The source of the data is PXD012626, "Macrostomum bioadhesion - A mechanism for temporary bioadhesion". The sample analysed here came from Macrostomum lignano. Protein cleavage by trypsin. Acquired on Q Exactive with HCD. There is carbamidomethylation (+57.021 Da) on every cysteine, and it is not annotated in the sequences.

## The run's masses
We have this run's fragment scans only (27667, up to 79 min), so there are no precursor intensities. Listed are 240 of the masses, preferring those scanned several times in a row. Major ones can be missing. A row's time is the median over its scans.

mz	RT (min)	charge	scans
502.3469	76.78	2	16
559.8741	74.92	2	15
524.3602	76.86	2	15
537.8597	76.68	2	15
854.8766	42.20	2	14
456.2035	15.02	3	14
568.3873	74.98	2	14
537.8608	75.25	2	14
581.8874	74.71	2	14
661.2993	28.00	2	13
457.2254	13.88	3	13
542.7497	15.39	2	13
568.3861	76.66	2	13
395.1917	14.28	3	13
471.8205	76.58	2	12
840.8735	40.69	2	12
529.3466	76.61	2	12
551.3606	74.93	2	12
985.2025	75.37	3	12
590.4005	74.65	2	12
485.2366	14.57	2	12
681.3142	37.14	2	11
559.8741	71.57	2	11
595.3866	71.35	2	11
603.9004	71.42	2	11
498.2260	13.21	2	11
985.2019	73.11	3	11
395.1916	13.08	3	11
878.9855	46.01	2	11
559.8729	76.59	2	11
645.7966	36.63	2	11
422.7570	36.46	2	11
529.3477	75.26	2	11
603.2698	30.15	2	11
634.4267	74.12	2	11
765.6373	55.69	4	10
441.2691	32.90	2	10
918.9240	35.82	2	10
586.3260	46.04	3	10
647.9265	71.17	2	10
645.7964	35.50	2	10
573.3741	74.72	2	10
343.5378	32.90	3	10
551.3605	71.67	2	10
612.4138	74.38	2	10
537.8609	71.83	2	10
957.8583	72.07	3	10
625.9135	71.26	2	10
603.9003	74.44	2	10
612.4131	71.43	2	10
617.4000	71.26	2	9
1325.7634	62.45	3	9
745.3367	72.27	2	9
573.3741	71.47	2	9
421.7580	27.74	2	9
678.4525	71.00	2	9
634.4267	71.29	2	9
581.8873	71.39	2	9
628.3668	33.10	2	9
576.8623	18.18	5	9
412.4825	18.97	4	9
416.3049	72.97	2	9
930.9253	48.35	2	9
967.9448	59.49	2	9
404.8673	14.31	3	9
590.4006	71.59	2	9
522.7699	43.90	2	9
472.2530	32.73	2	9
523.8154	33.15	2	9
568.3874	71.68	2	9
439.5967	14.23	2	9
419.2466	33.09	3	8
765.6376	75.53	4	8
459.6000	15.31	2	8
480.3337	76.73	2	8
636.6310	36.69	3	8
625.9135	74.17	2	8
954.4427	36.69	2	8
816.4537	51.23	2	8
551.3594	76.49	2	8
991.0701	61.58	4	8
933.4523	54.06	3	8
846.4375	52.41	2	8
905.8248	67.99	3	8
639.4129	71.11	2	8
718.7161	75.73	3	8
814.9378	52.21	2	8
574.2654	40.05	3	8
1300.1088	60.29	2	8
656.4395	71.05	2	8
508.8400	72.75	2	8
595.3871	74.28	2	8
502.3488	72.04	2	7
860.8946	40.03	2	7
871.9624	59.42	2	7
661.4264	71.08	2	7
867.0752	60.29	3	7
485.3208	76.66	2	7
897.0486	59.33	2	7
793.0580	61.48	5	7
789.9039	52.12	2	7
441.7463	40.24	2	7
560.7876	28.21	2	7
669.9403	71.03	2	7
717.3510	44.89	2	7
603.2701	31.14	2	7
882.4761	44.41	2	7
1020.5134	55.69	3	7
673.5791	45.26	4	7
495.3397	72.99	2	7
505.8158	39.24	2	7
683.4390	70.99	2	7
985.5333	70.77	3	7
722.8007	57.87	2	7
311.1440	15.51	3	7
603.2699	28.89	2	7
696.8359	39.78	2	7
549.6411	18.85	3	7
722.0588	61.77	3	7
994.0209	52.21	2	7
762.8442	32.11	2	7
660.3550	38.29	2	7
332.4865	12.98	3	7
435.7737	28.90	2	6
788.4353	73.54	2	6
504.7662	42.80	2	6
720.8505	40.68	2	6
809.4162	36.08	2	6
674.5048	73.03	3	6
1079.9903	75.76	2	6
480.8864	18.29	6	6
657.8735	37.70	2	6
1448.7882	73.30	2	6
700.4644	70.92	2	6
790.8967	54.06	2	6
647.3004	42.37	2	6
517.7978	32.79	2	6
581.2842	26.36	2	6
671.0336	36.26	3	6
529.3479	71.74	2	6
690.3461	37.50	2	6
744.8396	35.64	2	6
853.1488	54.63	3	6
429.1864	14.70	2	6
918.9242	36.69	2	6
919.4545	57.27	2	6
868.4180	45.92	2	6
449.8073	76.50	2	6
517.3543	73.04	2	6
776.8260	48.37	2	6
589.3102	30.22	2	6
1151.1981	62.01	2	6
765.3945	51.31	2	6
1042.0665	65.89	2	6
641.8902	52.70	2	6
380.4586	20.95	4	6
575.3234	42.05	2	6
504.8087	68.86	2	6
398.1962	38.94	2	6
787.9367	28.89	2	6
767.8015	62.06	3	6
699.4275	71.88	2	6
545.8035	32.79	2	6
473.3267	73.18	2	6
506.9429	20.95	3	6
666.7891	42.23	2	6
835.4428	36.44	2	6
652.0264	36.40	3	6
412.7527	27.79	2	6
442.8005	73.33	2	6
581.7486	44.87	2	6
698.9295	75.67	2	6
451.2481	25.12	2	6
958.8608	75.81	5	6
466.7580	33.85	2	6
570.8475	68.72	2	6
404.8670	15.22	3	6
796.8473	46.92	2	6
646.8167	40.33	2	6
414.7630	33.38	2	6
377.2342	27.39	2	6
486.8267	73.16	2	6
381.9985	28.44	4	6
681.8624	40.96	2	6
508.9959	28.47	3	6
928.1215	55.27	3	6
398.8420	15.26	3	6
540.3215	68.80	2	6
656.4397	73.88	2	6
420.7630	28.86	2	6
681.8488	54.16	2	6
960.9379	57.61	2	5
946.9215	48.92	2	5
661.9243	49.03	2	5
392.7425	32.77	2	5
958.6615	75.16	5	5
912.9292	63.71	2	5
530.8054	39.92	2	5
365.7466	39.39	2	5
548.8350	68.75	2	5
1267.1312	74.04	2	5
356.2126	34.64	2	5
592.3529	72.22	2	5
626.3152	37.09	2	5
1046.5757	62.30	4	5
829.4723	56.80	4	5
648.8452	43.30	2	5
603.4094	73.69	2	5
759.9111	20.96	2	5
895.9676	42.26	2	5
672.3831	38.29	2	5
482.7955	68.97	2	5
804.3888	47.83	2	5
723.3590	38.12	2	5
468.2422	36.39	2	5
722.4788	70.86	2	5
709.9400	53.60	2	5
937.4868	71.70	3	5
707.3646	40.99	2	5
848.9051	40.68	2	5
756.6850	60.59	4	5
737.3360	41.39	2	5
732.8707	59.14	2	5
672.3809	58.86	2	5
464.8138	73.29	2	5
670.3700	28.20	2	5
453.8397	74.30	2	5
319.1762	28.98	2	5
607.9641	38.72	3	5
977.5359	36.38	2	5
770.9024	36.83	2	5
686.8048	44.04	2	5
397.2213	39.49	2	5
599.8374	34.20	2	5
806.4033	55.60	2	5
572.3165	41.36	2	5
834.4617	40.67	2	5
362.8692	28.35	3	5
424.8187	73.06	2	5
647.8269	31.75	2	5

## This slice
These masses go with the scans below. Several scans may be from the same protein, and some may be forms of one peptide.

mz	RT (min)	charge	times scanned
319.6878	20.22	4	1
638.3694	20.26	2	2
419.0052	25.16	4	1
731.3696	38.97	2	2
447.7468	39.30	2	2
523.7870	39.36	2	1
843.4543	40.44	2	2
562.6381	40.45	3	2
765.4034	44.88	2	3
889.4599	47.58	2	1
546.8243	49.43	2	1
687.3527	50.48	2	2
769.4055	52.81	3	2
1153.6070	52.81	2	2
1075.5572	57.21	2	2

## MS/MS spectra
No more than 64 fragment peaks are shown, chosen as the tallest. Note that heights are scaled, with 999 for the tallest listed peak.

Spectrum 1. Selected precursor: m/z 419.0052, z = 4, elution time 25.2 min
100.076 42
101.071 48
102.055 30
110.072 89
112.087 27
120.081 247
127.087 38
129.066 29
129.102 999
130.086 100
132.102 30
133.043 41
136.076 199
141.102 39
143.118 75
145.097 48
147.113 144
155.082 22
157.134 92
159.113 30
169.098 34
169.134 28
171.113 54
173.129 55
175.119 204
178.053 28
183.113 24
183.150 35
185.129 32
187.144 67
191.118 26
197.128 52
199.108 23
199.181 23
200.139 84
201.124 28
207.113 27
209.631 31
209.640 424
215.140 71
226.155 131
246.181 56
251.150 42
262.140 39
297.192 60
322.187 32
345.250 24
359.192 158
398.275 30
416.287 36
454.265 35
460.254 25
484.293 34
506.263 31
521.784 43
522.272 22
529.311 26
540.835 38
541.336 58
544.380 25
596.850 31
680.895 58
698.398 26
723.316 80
Candidate peptides:
- LAKPAKYDEIKAVVK (confidence 0.99)
Protein: Uncharacterized protein (BOX15_Mlig029440g2, A0A267F303)
Marked peaks:
y1-H2O: 129.102
imm(Y): 136.076
y1: 147.113
y1-NH3: 130.086
a2: 157.134
y12^2+: 680.895
y2: 246.181
y3^2+: 173.129
b4-NH3^2+: 197.128
y4: 416.287
y12^3+: 454.265
b2: 185.129
y10^2+: 596.850
y4-H2O: 398.275
imm(E): 102.055
y5: 544.380
y3: 345.250

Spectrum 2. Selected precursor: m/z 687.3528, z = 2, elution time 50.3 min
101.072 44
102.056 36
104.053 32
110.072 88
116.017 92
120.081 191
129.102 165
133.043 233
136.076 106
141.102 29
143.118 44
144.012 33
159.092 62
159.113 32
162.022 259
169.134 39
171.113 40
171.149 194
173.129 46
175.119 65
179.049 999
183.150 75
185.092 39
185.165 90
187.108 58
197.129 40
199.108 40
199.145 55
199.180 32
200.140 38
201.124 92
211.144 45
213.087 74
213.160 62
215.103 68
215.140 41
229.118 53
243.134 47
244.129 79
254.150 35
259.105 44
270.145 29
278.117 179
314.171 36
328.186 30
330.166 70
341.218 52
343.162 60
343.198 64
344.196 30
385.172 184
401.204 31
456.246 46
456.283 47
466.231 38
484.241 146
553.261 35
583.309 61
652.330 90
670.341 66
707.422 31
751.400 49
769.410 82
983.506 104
Candidate peptides:
- VPTADVSVVDLVC (confidence 0.99)
Protein: Uncharacterized protein (BOX15_Mlig029440g2, A0A267F303)
Marked peaks:
y1: 179.049
imm(C(cam)): 133.043
internal PTAD: 385.172
y2: 278.117
b5: 484.241
b10: 983.506
b7-H2O: 652.330
b8: 769.410
b7: 670.341
b6: 583.309
b8-H2O: 751.400
a5: 456.246
b2: 197.129
a2: 169.134
b5-H2O: 466.231
internal VVD: 314.171
internal DVSV: 401.204
internal VDL: 328.186
internal PTA: 270.145

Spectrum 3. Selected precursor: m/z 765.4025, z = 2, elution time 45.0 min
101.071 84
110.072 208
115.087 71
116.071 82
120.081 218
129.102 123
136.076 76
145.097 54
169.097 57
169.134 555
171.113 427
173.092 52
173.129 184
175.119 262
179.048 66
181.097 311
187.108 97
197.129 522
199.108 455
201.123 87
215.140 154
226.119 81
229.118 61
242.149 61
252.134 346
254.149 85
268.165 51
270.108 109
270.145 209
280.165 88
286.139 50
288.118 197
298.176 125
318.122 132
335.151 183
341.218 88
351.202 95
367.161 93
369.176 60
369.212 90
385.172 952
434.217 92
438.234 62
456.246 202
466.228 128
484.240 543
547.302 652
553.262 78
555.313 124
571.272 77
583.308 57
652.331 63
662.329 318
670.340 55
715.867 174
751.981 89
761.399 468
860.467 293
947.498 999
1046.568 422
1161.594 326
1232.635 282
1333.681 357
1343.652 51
Relative to scan 2, the neutral mass is about 156.10 Da heavier. The peaks in common include scan 2's b2, b5, b6 and b7. Shifted by that mass: that scan's y1 to 335.151 (y2 here), y2 to 434.217 (y3 here).
Candidate peptides:
- VPTADVSVVDLVCR (confidence 0.99)
Protein: Uncharacterized protein (BOX15_Mlig029440g2, A0A267F303)
Marked peaks:
y8: 947.498
internal PTAD: 385.172
y4: 547.302
a2: 169.134
b5: 484.240
b2: 197.129
y6: 761.399
internal PT: 199.108
internal PT-CO: 171.113
y9: 1046.568
y12: 1333.681
internal PTA-H2O: 252.134
y10: 1161.594
y5: 662.329
internal PT-H2O: 181.097
y7: 860.467
y11: 1232.635
y1: 175.119
internal PTA: 270.145
a5: 456.246
internal TAD: 288.118
y2: 335.151
y13^2+: 715.867
y2-NH3: 318.122
b5-H2O: 466.228
b3: 298.176
a6: 555.313
internal TAD-H2O: 270.108
internal VS: 187.108
b4-H2O: 351.202
y3: 434.217
b4: 369.212
a4: 341.218
b3-H2O: 280.165
internal DL-CO: 201.123
internal PTADVS: 571.272
b7-H2O: 652.331
internal DL: 229.118
internal VS-H2O: 169.097
b6: 583.308
b7: 670.340
internal TA-CO: 145.097
internal TA: 173.092
internal ADV: 286.139

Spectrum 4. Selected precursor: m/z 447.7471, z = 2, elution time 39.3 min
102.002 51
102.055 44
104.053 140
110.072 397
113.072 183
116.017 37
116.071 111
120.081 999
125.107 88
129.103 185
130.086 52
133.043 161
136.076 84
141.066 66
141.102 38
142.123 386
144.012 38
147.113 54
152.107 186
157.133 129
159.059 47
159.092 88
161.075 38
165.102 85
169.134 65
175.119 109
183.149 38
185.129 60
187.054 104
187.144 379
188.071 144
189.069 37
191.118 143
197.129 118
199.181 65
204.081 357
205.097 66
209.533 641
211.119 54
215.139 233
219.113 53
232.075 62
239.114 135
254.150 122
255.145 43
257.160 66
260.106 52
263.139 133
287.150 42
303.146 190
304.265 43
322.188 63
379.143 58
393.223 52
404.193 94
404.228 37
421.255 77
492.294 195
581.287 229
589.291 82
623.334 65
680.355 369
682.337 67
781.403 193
Candidate peptides:
- LTGMAFRV (confidence 0.99)
Protein: Uncharacterized protein (BOX15_Mlig029440g2, A0A267F303)
Marked peaks:
imm(F): 120.081
a2: 187.144
y6: 680.355
b2: 215.139
y4: 492.294
y7: 781.403
imm(M): 104.053
b3-H2O: 254.150
b2-H2O: 197.129
y3: 421.255
y2-NH3: 257.160
y5: 623.334
internal GMA: 260.106
y3-NH3: 404.228

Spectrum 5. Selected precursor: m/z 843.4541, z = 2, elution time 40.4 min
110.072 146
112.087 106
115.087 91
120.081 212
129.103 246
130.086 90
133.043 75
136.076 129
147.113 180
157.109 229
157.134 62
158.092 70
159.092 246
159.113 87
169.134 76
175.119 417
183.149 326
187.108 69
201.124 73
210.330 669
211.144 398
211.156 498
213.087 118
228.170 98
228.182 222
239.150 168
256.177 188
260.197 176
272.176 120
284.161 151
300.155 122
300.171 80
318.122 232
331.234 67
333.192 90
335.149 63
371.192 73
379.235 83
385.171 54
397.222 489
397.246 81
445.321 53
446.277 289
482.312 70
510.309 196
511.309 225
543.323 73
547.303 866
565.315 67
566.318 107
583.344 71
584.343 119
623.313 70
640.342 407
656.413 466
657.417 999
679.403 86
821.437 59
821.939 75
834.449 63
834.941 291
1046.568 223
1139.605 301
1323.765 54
Relative to scan 3, the neutral mass is about 156.10 Da heavier. The peaks in common include scan 3's y1, y2, y4 and y9. Shifted by that mass: scan 3's b5 to 640.342 (b6 here).
Candidate peptides:
- RVPTADVSVVDLVCR (confidence 0.90)
Protein: Uncharacterized protein (BOX15_Mlig029440g2, A0A267F303)
Marked peaks:
y4: 547.303
y1: 175.119
b6: 640.342
b11: 1139.605
parent-NH3^2+: 834.941
y2-NH3: 318.122
y1-H2O: 157.109
y9: 1046.568
a2: 228.182
b2: 256.177
b2-NH3: 239.150
imm(R-NH3): 112.087
imm(C(cam)): 133.043
b6-NH3: 623.313
y1-NH3: 158.092
y2: 335.149
parent-H2O^2+: 834.449
internal PTAD: 385.171

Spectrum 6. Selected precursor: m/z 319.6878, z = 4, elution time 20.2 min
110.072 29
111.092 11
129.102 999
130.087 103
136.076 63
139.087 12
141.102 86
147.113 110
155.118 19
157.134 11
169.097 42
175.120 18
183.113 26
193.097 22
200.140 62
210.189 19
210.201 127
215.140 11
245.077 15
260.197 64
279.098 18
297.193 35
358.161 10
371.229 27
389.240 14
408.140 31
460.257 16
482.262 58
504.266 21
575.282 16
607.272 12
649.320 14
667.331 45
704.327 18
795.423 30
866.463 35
Candidate peptides:
- LAKPAKYDEIK (confidence 0.99)
Protein: Uncharacterized protein (BOX15_Mlig029440g2, A0A267F303)
Marked peaks:
y1-H2O: 129.102
y1: 147.113
y1-NH3: 130.087
y2: 260.197
imm(Y): 136.076
y8^2+: 482.262
y5: 667.331
internal AKP: 297.193
y7: 866.463
internal YDE: 408.140
y6: 795.423
y3-H2O: 371.229
y4: 504.266
internal PAKYDE: 704.327
internal PAKY: 460.257
internal PAKYD: 575.282
y5-H2O: 649.320
y3: 389.240
a2: 157.134
internal DEI: 358.161

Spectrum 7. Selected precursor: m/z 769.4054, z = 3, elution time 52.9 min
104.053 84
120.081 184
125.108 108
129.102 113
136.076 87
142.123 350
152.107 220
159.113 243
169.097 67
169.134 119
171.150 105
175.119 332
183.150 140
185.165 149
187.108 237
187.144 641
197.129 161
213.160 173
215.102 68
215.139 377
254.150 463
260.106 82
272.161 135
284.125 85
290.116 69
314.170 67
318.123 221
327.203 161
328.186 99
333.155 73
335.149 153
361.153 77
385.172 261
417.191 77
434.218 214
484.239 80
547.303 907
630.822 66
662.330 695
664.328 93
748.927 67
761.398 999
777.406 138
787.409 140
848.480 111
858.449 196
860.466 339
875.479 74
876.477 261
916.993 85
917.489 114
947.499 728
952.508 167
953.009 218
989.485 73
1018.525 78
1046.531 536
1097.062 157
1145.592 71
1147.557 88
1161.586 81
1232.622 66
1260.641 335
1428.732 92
Relative to scan 5, the neutral mass is about 620.30 Da heavier. Shared peaks include that scan's y1, y2 and y4. Moved by the same mass: that scan's b2 to 876.477 (b8 here), b6 to 1260.641 (b12 here).
Candidate peptides:
- LTGMAFRVPTADVSVVDLVCR (confidence 0.99)
Protein: Uncharacterized protein (BOX15_Mlig029440g2, A0A267F303)
Marked peaks:
y6: 761.398
y4: 547.303
y8: 947.499
y5: 662.330
a2: 187.144
y19^2+: 1046.531
b3-H2O: 254.150
b2: 215.139
y7: 860.466
b12: 1260.641
y1: 175.119
internal PTAD: 385.172
b8: 876.477
internal VS-CO: 159.113
internal VS: 187.108
y2-NH3: 318.123
y17^2+ isotope: 953.009
y3: 434.218
imm(F): 120.081
internal LV: 213.160
y17^2+: 952.508
b2-H2O: 197.129
y20^2+: 1097.062
y2: 335.149
internal LV-CO: 185.165
b7: 777.406
b3: 272.161
y16^2+ isotope: 917.489
a8: 848.480
internal VDL: 328.186
b14-H2O: 1428.732
y16^2+: 916.993
imm(M): 104.053
internal VC: 260.106
y10: 1161.586
internal PTADV: 484.239
internal TGMA: 361.153
y3-NH3: 417.191
internal TGM: 290.116
internal DV: 215.102
internal VS-H2O: 169.097
internal VVD: 314.170
b12^2+: 630.822
y11: 1232.622

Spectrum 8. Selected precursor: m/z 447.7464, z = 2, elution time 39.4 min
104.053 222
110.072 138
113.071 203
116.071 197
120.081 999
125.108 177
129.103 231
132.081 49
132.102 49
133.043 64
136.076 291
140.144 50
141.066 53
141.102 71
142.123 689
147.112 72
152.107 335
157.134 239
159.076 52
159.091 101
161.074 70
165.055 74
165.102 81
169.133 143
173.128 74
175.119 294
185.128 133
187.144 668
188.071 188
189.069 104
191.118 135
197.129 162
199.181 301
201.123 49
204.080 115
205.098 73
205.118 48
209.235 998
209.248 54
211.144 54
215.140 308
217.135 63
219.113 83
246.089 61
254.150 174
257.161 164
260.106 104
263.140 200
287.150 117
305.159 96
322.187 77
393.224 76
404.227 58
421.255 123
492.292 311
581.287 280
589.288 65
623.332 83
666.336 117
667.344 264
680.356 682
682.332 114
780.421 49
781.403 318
The same precursor as scan 4 and at about the same time. The peaks in common include scan 4's b2, y3, y4, y5, y6 and y7.
Candidate peptides:
- LTGMAFRV (confidence 0.99)
Protein: Uncharacterized protein (BOX15_Mlig029440g2, A0A267F303)
Marked peaks:
imm(F): 120.081
y6: 680.356
a2: 187.144
y7: 781.403
y4: 492.292
b2: 215.140
imm(M): 104.053
b3-H2O: 254.150
y2-NH3: 257.161
b2-H2O: 197.129
y3: 421.255
internal GMA: 260.106
y5: 623.332
y3-NH3: 404.227

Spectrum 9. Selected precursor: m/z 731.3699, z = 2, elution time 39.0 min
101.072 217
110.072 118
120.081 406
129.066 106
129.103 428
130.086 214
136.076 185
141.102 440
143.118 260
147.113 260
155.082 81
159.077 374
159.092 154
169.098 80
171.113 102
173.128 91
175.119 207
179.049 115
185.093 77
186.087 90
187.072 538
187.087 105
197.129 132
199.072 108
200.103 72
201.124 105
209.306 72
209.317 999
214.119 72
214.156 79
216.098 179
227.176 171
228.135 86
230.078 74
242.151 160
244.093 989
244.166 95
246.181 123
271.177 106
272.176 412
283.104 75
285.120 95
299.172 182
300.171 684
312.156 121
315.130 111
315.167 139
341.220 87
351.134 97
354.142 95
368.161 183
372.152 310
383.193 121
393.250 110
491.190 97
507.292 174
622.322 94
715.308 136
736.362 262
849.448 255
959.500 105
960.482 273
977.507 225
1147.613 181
Candidate peptides:
- DAGAGIQLNDNFVK (confidence 0.99)
Protein: Uncharacterized protein (BOX15_Mlig029440g2, A0A267F303)
Marked peaks:
b3: 244.093
b2: 187.072
y1-H2O: 129.103
imm(F): 120.081
a2: 159.077
b5: 372.152
y8-NH3: 960.482
y6: 736.362
internal GI-CO: 143.118
y1: 147.113
y7: 849.448
y8: 977.507
imm(Q): 101.072
y1-NH3: 130.086
internal GIQ: 299.172
y10: 1147.613
a3: 216.098
y4: 507.292
internal IQ: 242.151
y2: 246.181
b4: 315.130
y3: 393.250
internal AG: 129.066
y8-H2O: 959.500
internal GI: 171.113
internal NDNF: 491.190
b5-H2O: 354.142
y5: 622.322
internal GAG: 186.087
internal LN: 228.135
internal IQ-CO: 214.156
internal ND: 230.078
internal AGA: 200.103

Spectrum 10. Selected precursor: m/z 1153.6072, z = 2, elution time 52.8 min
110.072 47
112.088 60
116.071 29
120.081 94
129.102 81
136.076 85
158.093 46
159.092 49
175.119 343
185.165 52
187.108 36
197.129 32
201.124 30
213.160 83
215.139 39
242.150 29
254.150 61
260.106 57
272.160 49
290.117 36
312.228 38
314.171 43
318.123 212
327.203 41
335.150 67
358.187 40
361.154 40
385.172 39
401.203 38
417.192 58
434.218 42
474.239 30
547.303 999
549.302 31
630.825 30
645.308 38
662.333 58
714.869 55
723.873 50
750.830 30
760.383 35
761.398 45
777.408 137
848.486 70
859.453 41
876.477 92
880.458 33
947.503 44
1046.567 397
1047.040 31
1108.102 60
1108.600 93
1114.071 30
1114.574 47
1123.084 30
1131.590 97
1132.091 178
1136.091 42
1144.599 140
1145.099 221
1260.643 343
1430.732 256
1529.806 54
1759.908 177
The same neutral mass as scan 7, in a different charge state and at about the same time. The peaks in common include that scan's b12^2+, y1, y2, y3, y4, y5, y6 and y8.
Candidate peptides:
- LTGMAFRVPTADVSVVDLVCR (confidence 0.99)
Protein: Uncharacterized protein (BOX15_Mlig029440g2, A0A267F303)
Marked peaks:
y4: 547.303
y9: 1046.567
y1: 175.119
b12: 1260.643
y13: 1430.732
parent-NH3^2+: 1145.099
y2-NH3: 318.123
b17: 1759.908
parent-H2O^2+: 1144.599
b7: 777.408
imm(F): 120.081
b8: 876.477
internal LV: 213.160
a8: 848.486
y2: 335.150
b3-H2O: 254.150
imm(R-NH3): 112.088
y3-NH3: 417.192
y5: 662.333
internal VC: 260.106
b14-H2O^2+: 714.869
y14: 1529.806
internal LV-CO: 185.165
b14^2+: 723.873
b3: 272.160
y1-NH3: 158.093
y6: 761.398
y8: 947.503
internal VVD: 314.171
y3: 434.218
b8-NH3: 859.453
internal TGMA: 361.154
b2: 215.139
internal PTAD: 385.172
y5-NH3: 645.308
internal DVSV: 401.203
internal TGM: 290.117
internal VS: 187.108
b7-NH3: 760.383
b17^2+: 880.458
b2-H2O: 197.129
b12^2+: 630.825
b5: 474.239

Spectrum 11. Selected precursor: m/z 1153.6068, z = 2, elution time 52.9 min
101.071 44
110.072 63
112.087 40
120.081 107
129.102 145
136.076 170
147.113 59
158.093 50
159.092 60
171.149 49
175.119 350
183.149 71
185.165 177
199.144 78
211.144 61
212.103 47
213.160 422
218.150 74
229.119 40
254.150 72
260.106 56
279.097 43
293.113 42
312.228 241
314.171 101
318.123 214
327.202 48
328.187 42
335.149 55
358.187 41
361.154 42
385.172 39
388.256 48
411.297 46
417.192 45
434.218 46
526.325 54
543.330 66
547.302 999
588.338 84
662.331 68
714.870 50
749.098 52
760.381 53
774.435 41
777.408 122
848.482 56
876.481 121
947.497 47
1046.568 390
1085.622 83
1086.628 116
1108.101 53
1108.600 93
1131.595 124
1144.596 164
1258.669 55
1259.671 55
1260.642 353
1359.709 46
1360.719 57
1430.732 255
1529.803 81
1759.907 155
Same precursor as scan 10 and at about the same time. The peaks in common include scan 10's y2, y3, y4, y5, y8, y9, y13 and y14.
Candidate peptides:
- LTGMAFRVPTADVSVVDLVCR (confidence 0.90)
Protein: Uncharacterized protein (BOX15_Mlig029440g2, A0A267F303)
Marked peaks:
y4: 547.302
internal LV: 213.160
y9: 1046.568
b12: 1260.642
y1: 175.119
y13: 1430.732
y2-NH3: 318.123
internal LV-CO: 185.165
parent-H2O^2+: 1144.596
b17: 1759.907
b7: 777.408
b8: 876.481
imm(F): 120.081
internal VVD: 314.171
y14: 1529.803
internal VV: 199.144
b3-H2O: 254.150
y5: 662.331
b13 isotope: 1360.719
a8: 848.482
internal VC: 260.106
y2: 335.149
b7-NH3: 760.381
y1-NH3: 158.093
b14-H2O^2+: 714.870
internal VV-CO: 171.149
y8: 947.497
b13: 1359.709
y3: 434.218
y3-NH3: 417.192
internal VDL: 328.187
internal TGMA: 361.154
imm(R-NH3): 112.087
internal DL: 229.119
internal PTAD: 385.172

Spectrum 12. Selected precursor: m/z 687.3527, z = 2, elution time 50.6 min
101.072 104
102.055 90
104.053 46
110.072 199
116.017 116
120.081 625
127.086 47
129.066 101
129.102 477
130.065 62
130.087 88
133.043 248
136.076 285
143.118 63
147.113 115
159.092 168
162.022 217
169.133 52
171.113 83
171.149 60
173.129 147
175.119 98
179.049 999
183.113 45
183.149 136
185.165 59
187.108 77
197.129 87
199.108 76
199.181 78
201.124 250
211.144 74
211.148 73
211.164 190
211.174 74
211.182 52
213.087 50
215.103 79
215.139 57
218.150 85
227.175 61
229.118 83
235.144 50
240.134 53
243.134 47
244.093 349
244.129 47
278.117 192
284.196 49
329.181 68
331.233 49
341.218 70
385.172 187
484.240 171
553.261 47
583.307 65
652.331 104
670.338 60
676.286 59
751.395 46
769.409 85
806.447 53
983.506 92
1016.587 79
The same precursor as scan 2 and at about the same time. Shared peaks include scan 2's b2, b5, b6, b7, b8, b10, y1 and y2.
Candidate peptides:
- VPTADVSVVDLVC (confidence 0.99)
Protein: Uncharacterized protein (BOX15_Mlig029440g2, A0A267F303)
Marked peaks:
y1: 179.049
imm(C(cam)): 133.043
y2: 278.117
internal PTAD: 385.172
b5: 484.240
b7-H2O: 652.331
b10: 983.506
b2: 197.129
b8: 769.409
b6: 583.307
b7: 670.338
a2: 169.133
b8-H2O: 751.395

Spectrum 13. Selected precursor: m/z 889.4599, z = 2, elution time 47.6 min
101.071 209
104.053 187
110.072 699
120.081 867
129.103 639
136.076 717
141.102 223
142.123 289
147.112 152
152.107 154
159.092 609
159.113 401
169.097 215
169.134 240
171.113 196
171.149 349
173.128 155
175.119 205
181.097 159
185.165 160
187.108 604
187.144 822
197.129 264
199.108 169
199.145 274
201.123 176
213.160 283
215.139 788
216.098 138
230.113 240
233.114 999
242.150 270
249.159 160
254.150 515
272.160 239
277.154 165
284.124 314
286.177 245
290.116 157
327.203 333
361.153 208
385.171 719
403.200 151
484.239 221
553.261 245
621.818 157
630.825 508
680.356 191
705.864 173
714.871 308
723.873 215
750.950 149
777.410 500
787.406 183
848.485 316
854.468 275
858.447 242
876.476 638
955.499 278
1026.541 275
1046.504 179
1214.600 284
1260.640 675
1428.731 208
Compared with scan 7, the neutral mass is about 528.29 Da lighter. Shared peaks include that scan's b2, b3, b7, b8, b12 and b12^2+. Shifted by that mass: that scan's y6 to 233.114 (y2 here).
Candidate peptides:
- LTGMAFRVPTADVSVVD (confidence 0.99)
Protein: Uncharacterized protein (BOX15_Mlig029440g2, A0A267F303)
Marked peaks:
y2: 233.114
imm(F): 120.081
a2: 187.144
b2: 215.139
internal PTAD: 385.171
b12: 1260.640
b8: 876.476
b3-H2O: 254.150
b12^2+: 630.825
b7: 777.410
a8: 848.485
b14-H2O^2+: 714.871
b2-H2O: 197.129
internal VSV: 286.177
b3: 272.160
internal PTADV: 484.239
b14^2+: 723.873
internal TGMA: 361.153
b14-H2O: 1428.731
b13^2+: 680.356
imm(M): 104.053
b12-H2O^2+: 621.818
internal TGM: 290.116
b4: 403.200

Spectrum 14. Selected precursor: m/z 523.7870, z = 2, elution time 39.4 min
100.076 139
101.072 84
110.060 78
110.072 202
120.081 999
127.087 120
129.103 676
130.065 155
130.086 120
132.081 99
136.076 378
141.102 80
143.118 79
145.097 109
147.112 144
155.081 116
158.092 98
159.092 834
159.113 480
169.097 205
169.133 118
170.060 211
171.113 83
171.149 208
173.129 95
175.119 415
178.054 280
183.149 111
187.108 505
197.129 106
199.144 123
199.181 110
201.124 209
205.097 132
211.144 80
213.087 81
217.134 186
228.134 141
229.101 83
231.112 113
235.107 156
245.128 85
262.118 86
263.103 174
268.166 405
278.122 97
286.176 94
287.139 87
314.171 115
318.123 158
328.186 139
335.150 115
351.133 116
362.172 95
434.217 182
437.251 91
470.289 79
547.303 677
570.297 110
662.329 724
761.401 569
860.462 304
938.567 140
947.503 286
Relative to scan 3, the neutral mass is about 483.23 Da lighter. The peaks in common include that scan's y1, y2, y3, y4, y5, y6, y7 and y8. Moved by the same mass: that scan's b7 to 187.108 (b2 here).
Candidate peptides:
- VSVVDLVCR (confidence 0.99)
Protein: Uncharacterized protein (BOX15_Mlig029440g2, A0A267F303)
Marked peaks:
y5: 662.329
y4: 547.303
y6: 761.401
b2: 187.108
a2: 159.113
y1: 175.119
b3-H2O: 268.166
y7: 860.462
y8: 947.503
b2-H2O: 169.097
y3: 434.217
y2-NH3: 318.123
internal VDL: 328.186
y2: 335.150
internal VVD: 314.171
y1-NH3: 158.092
b3: 286.176

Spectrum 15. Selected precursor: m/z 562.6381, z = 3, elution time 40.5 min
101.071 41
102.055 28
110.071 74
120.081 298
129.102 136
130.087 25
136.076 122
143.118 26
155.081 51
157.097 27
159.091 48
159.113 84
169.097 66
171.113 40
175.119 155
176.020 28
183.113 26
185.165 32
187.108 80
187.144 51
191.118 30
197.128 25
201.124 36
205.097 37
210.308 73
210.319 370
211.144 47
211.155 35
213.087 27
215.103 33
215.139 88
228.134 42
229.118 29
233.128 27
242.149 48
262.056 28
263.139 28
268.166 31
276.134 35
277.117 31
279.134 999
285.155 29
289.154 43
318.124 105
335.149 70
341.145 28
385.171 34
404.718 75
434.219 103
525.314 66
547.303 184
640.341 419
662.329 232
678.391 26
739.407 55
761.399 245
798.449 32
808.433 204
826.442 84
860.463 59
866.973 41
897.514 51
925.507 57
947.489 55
The same neutral mass as scan 5, in a different charge state and at about the same time. Recurring here: that scan's b6, y1, y2 and y4.
Candidate peptides:
- RVPTADVSVVDLVCR (confidence 0.99)
Protein: Uncharacterized protein (BOX15_Mlig029440g2, A0A267F303)
Marked peaks:
b6: 640.341
b2-NH3^2+: 120.081
y6: 761.399
y5: 662.329
b8-H2O: 808.433
y4: 547.303
y1: 175.119
y2-NH3: 318.124
y3: 434.219
b8: 826.442
internal VS-CO: 159.113
internal VS: 187.108
b8-H2O^2+: 404.718
y2: 335.149
b5: 525.314
internal VS-H2O: 169.097
y7: 860.463
b9: 925.507
y8: 947.489
b7: 739.407
a9: 897.514
internal DL-CO: 201.124
internal PTAD: 385.171
internal DV: 215.103
a8: 798.449
internal DL: 229.118
internal VP: 197.128

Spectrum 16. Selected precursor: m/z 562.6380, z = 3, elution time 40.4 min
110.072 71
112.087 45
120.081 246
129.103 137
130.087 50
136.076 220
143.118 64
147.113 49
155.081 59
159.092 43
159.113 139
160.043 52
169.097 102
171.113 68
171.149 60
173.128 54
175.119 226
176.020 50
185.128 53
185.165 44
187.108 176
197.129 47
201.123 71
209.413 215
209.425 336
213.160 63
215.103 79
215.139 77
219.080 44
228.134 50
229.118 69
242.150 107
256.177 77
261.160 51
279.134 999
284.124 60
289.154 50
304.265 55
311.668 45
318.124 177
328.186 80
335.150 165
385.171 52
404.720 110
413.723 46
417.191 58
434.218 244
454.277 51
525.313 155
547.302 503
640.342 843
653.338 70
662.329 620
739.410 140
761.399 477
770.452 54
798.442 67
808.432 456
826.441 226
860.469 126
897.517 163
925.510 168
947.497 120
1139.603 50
The same precursor as scan 15 and at about the same time. Recurring here: that scan's y1, y2, y3, y4, y5, y6, y7 and y8.
Candidate peptides:
- RVPTADVSVVDLVCR (confidence 0.99)
Protein: Uncharacterized protein (BOX15_Mlig029440g2, A0A267F303)
Marked peaks:
b6: 640.342
y5: 662.329
y4: 547.302
y6: 761.399
b8-H2O: 808.432
b2-NH3^2+: 120.081
y3: 434.218
b8: 826.441
y1: 175.119
y2-NH3: 318.124
internal VS: 187.108
b9: 925.510
y2: 335.150
a9: 897.517
b5: 525.313
b7: 739.410
internal VS-CO: 159.113
y7: 860.469
y8: 947.497
b8-H2O^2+: 404.720
internal VS-H2O: 169.097
internal VDL: 328.186
internal DV: 215.103
b2: 256.177
internal DL-CO: 201.123
internal DL: 229.118
a8: 798.442
internal LV: 213.160
y3-NH3: 417.191
internal PTAD: 385.171
b4: 454.277
b11: 1139.603
internal VP: 197.129
b8^2+: 413.723
b6-H2O^2+: 311.668
imm(R-NH3): 112.087
internal LV-CO: 185.165

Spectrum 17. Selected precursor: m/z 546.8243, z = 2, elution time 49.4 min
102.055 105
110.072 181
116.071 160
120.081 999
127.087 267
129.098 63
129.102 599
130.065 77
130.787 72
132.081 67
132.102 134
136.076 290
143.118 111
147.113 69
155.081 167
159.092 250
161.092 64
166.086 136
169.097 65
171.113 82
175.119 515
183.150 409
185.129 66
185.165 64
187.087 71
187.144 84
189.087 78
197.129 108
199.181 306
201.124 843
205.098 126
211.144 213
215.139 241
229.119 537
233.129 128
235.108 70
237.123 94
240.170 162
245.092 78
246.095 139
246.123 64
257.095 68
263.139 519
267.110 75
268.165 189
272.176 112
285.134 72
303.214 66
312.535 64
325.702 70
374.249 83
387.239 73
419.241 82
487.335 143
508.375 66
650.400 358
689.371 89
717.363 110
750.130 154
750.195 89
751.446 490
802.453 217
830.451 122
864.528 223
Candidate peptides:
- DLLTYIAKR (confidence 0.99)
Protein: Uncharacterized protein (BOX15_Mlig029440g2, A0A267F303)
Marked peaks:
a2: 201.124
b2: 229.119
y1: 175.119
y6: 751.446
y5: 650.400
imm(Y): 136.076
y7: 864.528
y4: 487.335
y3: 374.249
y5^2+: 325.702
y2: 303.214

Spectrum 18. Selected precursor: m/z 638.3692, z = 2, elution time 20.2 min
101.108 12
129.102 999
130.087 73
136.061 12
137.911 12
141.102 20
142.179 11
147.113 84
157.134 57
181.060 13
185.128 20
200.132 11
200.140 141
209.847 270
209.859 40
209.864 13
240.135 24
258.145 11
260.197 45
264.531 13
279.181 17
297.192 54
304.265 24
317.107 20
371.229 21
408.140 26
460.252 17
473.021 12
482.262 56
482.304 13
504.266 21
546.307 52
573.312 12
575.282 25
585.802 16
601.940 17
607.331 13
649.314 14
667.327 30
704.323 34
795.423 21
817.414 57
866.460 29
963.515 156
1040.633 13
Same neutral mass as scan 6, in a different charge state and at about the same time. Recurring here: scan 6's y1, y2, y4, y5, y6, y7 and y8^2+.
Candidate peptides:
- LAKPAKYDEIK (confidence 0.99)
Protein: Uncharacterized protein (BOX15_Mlig029440g2, A0A267F303)
Marked peaks:
y1-H2O: 129.102
y8: 963.515
y1: 147.113
y1-NH3: 130.087
a2: 157.134
y8^2+: 482.262
internal AKP: 297.192
y9^2+: 546.307
y2: 260.197
internal PAKYDE: 704.323
y5: 667.327
y7: 866.460
internal YDE: 408.140
internal PAKYD: 575.282
y4: 504.266
y6: 795.423
y3-H2O: 371.229
b2: 185.128
internal PAKY: 460.252
y5-H2O: 649.314
imm(K): 101.108
y10-NH3^2+: 573.312

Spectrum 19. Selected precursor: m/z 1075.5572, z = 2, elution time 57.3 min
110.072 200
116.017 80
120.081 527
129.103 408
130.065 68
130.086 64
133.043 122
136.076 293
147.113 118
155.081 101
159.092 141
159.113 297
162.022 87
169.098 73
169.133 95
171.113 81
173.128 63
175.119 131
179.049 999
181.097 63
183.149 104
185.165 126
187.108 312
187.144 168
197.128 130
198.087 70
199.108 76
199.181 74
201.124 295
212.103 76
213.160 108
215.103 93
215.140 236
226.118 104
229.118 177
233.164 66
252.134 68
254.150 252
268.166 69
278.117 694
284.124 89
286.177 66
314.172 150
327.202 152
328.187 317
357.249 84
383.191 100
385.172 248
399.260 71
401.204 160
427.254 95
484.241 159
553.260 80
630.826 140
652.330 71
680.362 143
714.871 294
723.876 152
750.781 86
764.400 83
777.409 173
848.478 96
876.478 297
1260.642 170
Compared with scan 7, the neutral mass is about 156.09 Da lighter. Shared peaks include that scan's b2, b7, b8, b12 and b12^2+. Moved by the same mass: scan 7's y2 to 179.049 (y1 here), y3 to 278.117 (y2 here).
Candidate peptides:
- LTGMAFRVPTADVSVVDLVC (confidence 0.90)
Protein: Uncharacterized protein (BOX15_Mlig029440g2, A0A267F303)
Marked peaks:
y1: 179.049
y2: 278.117
imm(F): 120.081
internal VDL: 328.187
internal VS: 187.108
b8: 876.478
internal VS-CO: 159.113
internal DL-CO: 201.124
b14-H2O^2+: 714.871
b3-H2O: 254.150
internal PTAD: 385.172
b2: 215.140
internal DL: 229.118
b7: 777.409
b12: 1260.642
a2: 187.144
internal DVSV: 401.204
internal PTADV: 484.241
b14^2+: 723.876
internal VVD: 314.172
b13^2+: 680.362
b12^2+: 630.826
b2-H2O: 197.128
internal LV-CO: 185.165
imm(C(cam)): 133.043
internal LV: 213.160
a8: 848.478
internal VVDL: 427.254
internal DV: 215.103
b15-H2O^2+: 764.400
internal PT-CO: 171.113
internal PT: 199.108
internal VS-H2O: 169.098
internal VSV-H2O: 268.166
internal VSV: 286.177
internal PT-H2O: 181.097

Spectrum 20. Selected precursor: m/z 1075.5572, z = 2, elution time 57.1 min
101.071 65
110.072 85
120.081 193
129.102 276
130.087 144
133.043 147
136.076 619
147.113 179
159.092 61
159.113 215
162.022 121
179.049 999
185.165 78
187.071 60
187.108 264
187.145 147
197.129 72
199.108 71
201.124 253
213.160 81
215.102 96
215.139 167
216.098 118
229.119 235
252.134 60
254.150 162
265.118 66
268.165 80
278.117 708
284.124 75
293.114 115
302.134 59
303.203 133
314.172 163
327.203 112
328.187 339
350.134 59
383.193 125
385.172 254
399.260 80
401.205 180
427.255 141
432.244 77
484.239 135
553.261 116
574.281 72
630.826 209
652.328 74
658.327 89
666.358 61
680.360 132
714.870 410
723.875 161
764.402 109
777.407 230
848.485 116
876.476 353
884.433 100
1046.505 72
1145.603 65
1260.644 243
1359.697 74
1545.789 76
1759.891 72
Same precursor as scan 19 and at about the same time. Recurring here: that scan's b7, b8, b12, b12^2+, b13^2+, b14^2+, y1 and y2.
Candidate peptides:
- LTGMAFRVPTADVSVVDLVC (confidence 0.99)
Protein: Uncharacterized protein (BOX15_Mlig029440g2, A0A267F303)
Marked peaks:
y1: 179.049
y2: 278.117
b14-H2O^2+: 714.870
b8: 876.476
internal VDL: 328.187
internal VS: 187.108
internal PTAD: 385.172
internal DL-CO: 201.124
b12: 1260.644
internal DL: 229.119
b7: 777.407
internal VS-CO: 159.113
b12^2+: 630.826
imm(F): 120.081
internal DVSV: 401.205
b2: 215.139
internal VVD: 314.172
b3-H2O: 254.150
b14^2+: 723.875
imm(C(cam)): 133.043
a2: 187.145
internal VVDL: 427.255
internal PTADV: 484.239
b13^2+: 680.360
a8: 848.485
b15-H2O^2+: 764.402
internal DV: 215.102
internal LV: 213.160
internal LV-CO: 185.165
internal DVS-H2O: 284.124
b13: 1359.697
b17: 1759.891
b2-H2O: 197.129
internal PT: 199.108
b11: 1145.603
internal AD: 187.071
internal DVS: 302.134

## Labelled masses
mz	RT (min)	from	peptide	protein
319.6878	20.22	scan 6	LAKPAKYDEIK	Uncharacterized protein (A0A267F303)
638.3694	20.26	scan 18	LAKPAKYDEIK	Uncharacterized protein (A0A267F303)
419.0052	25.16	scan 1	LAKPAKYDEIKAVVK	Uncharacterized protein (A0A267F303)
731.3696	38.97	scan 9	DAGAGIQLNDNFVK	Uncharacterized protein (A0A267F303)
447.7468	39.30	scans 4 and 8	LTGMAFRV	Uncharacterized protein (A0A267F303)
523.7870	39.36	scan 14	VSVVDLVCR	Uncharacterized protein (A0A267F303)
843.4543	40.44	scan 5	RVPTADVSVVDLVCR	Uncharacterized protein (A0A267F303)
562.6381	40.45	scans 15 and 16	RVPTADVSVVDLVCR	Uncharacterized protein (A0A267F303)
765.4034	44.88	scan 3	VPTADVSVVDLVCR	Uncharacterized protein (A0A267F303)
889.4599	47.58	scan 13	LTGMAFRVPTADVSVVD	Uncharacterized protein (A0A267F303)
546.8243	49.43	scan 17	DLLTYIAKR	Uncharacterized protein (A0A267F303)
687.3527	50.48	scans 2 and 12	VPTADVSVVDLVC	Uncharacterized protein (A0A267F303)
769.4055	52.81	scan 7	LTGMAFRVPTADVSVVDLVCR	Uncharacterized protein (A0A267F303)
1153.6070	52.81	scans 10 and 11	LTGMAFRVPTADVSVVDLVCR	Uncharacterized protein (A0A267F303)
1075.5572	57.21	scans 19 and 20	LTGMAFRVPTADVSVVDLVC	Uncharacterized protein (A0A267F303)

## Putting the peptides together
- Scans 1, 2, 3, 4, 5, 6, 7, 8, 9, 10, 11, 12, 13, 14, 15, 16, 17, 18, 19 and 20: 12 peptides of Uncharacterized protein (BOX15_Mlig029440g2, A0A267F303). These scans cover residues 228-263, 296-309 and 326-334 of its 337 residues.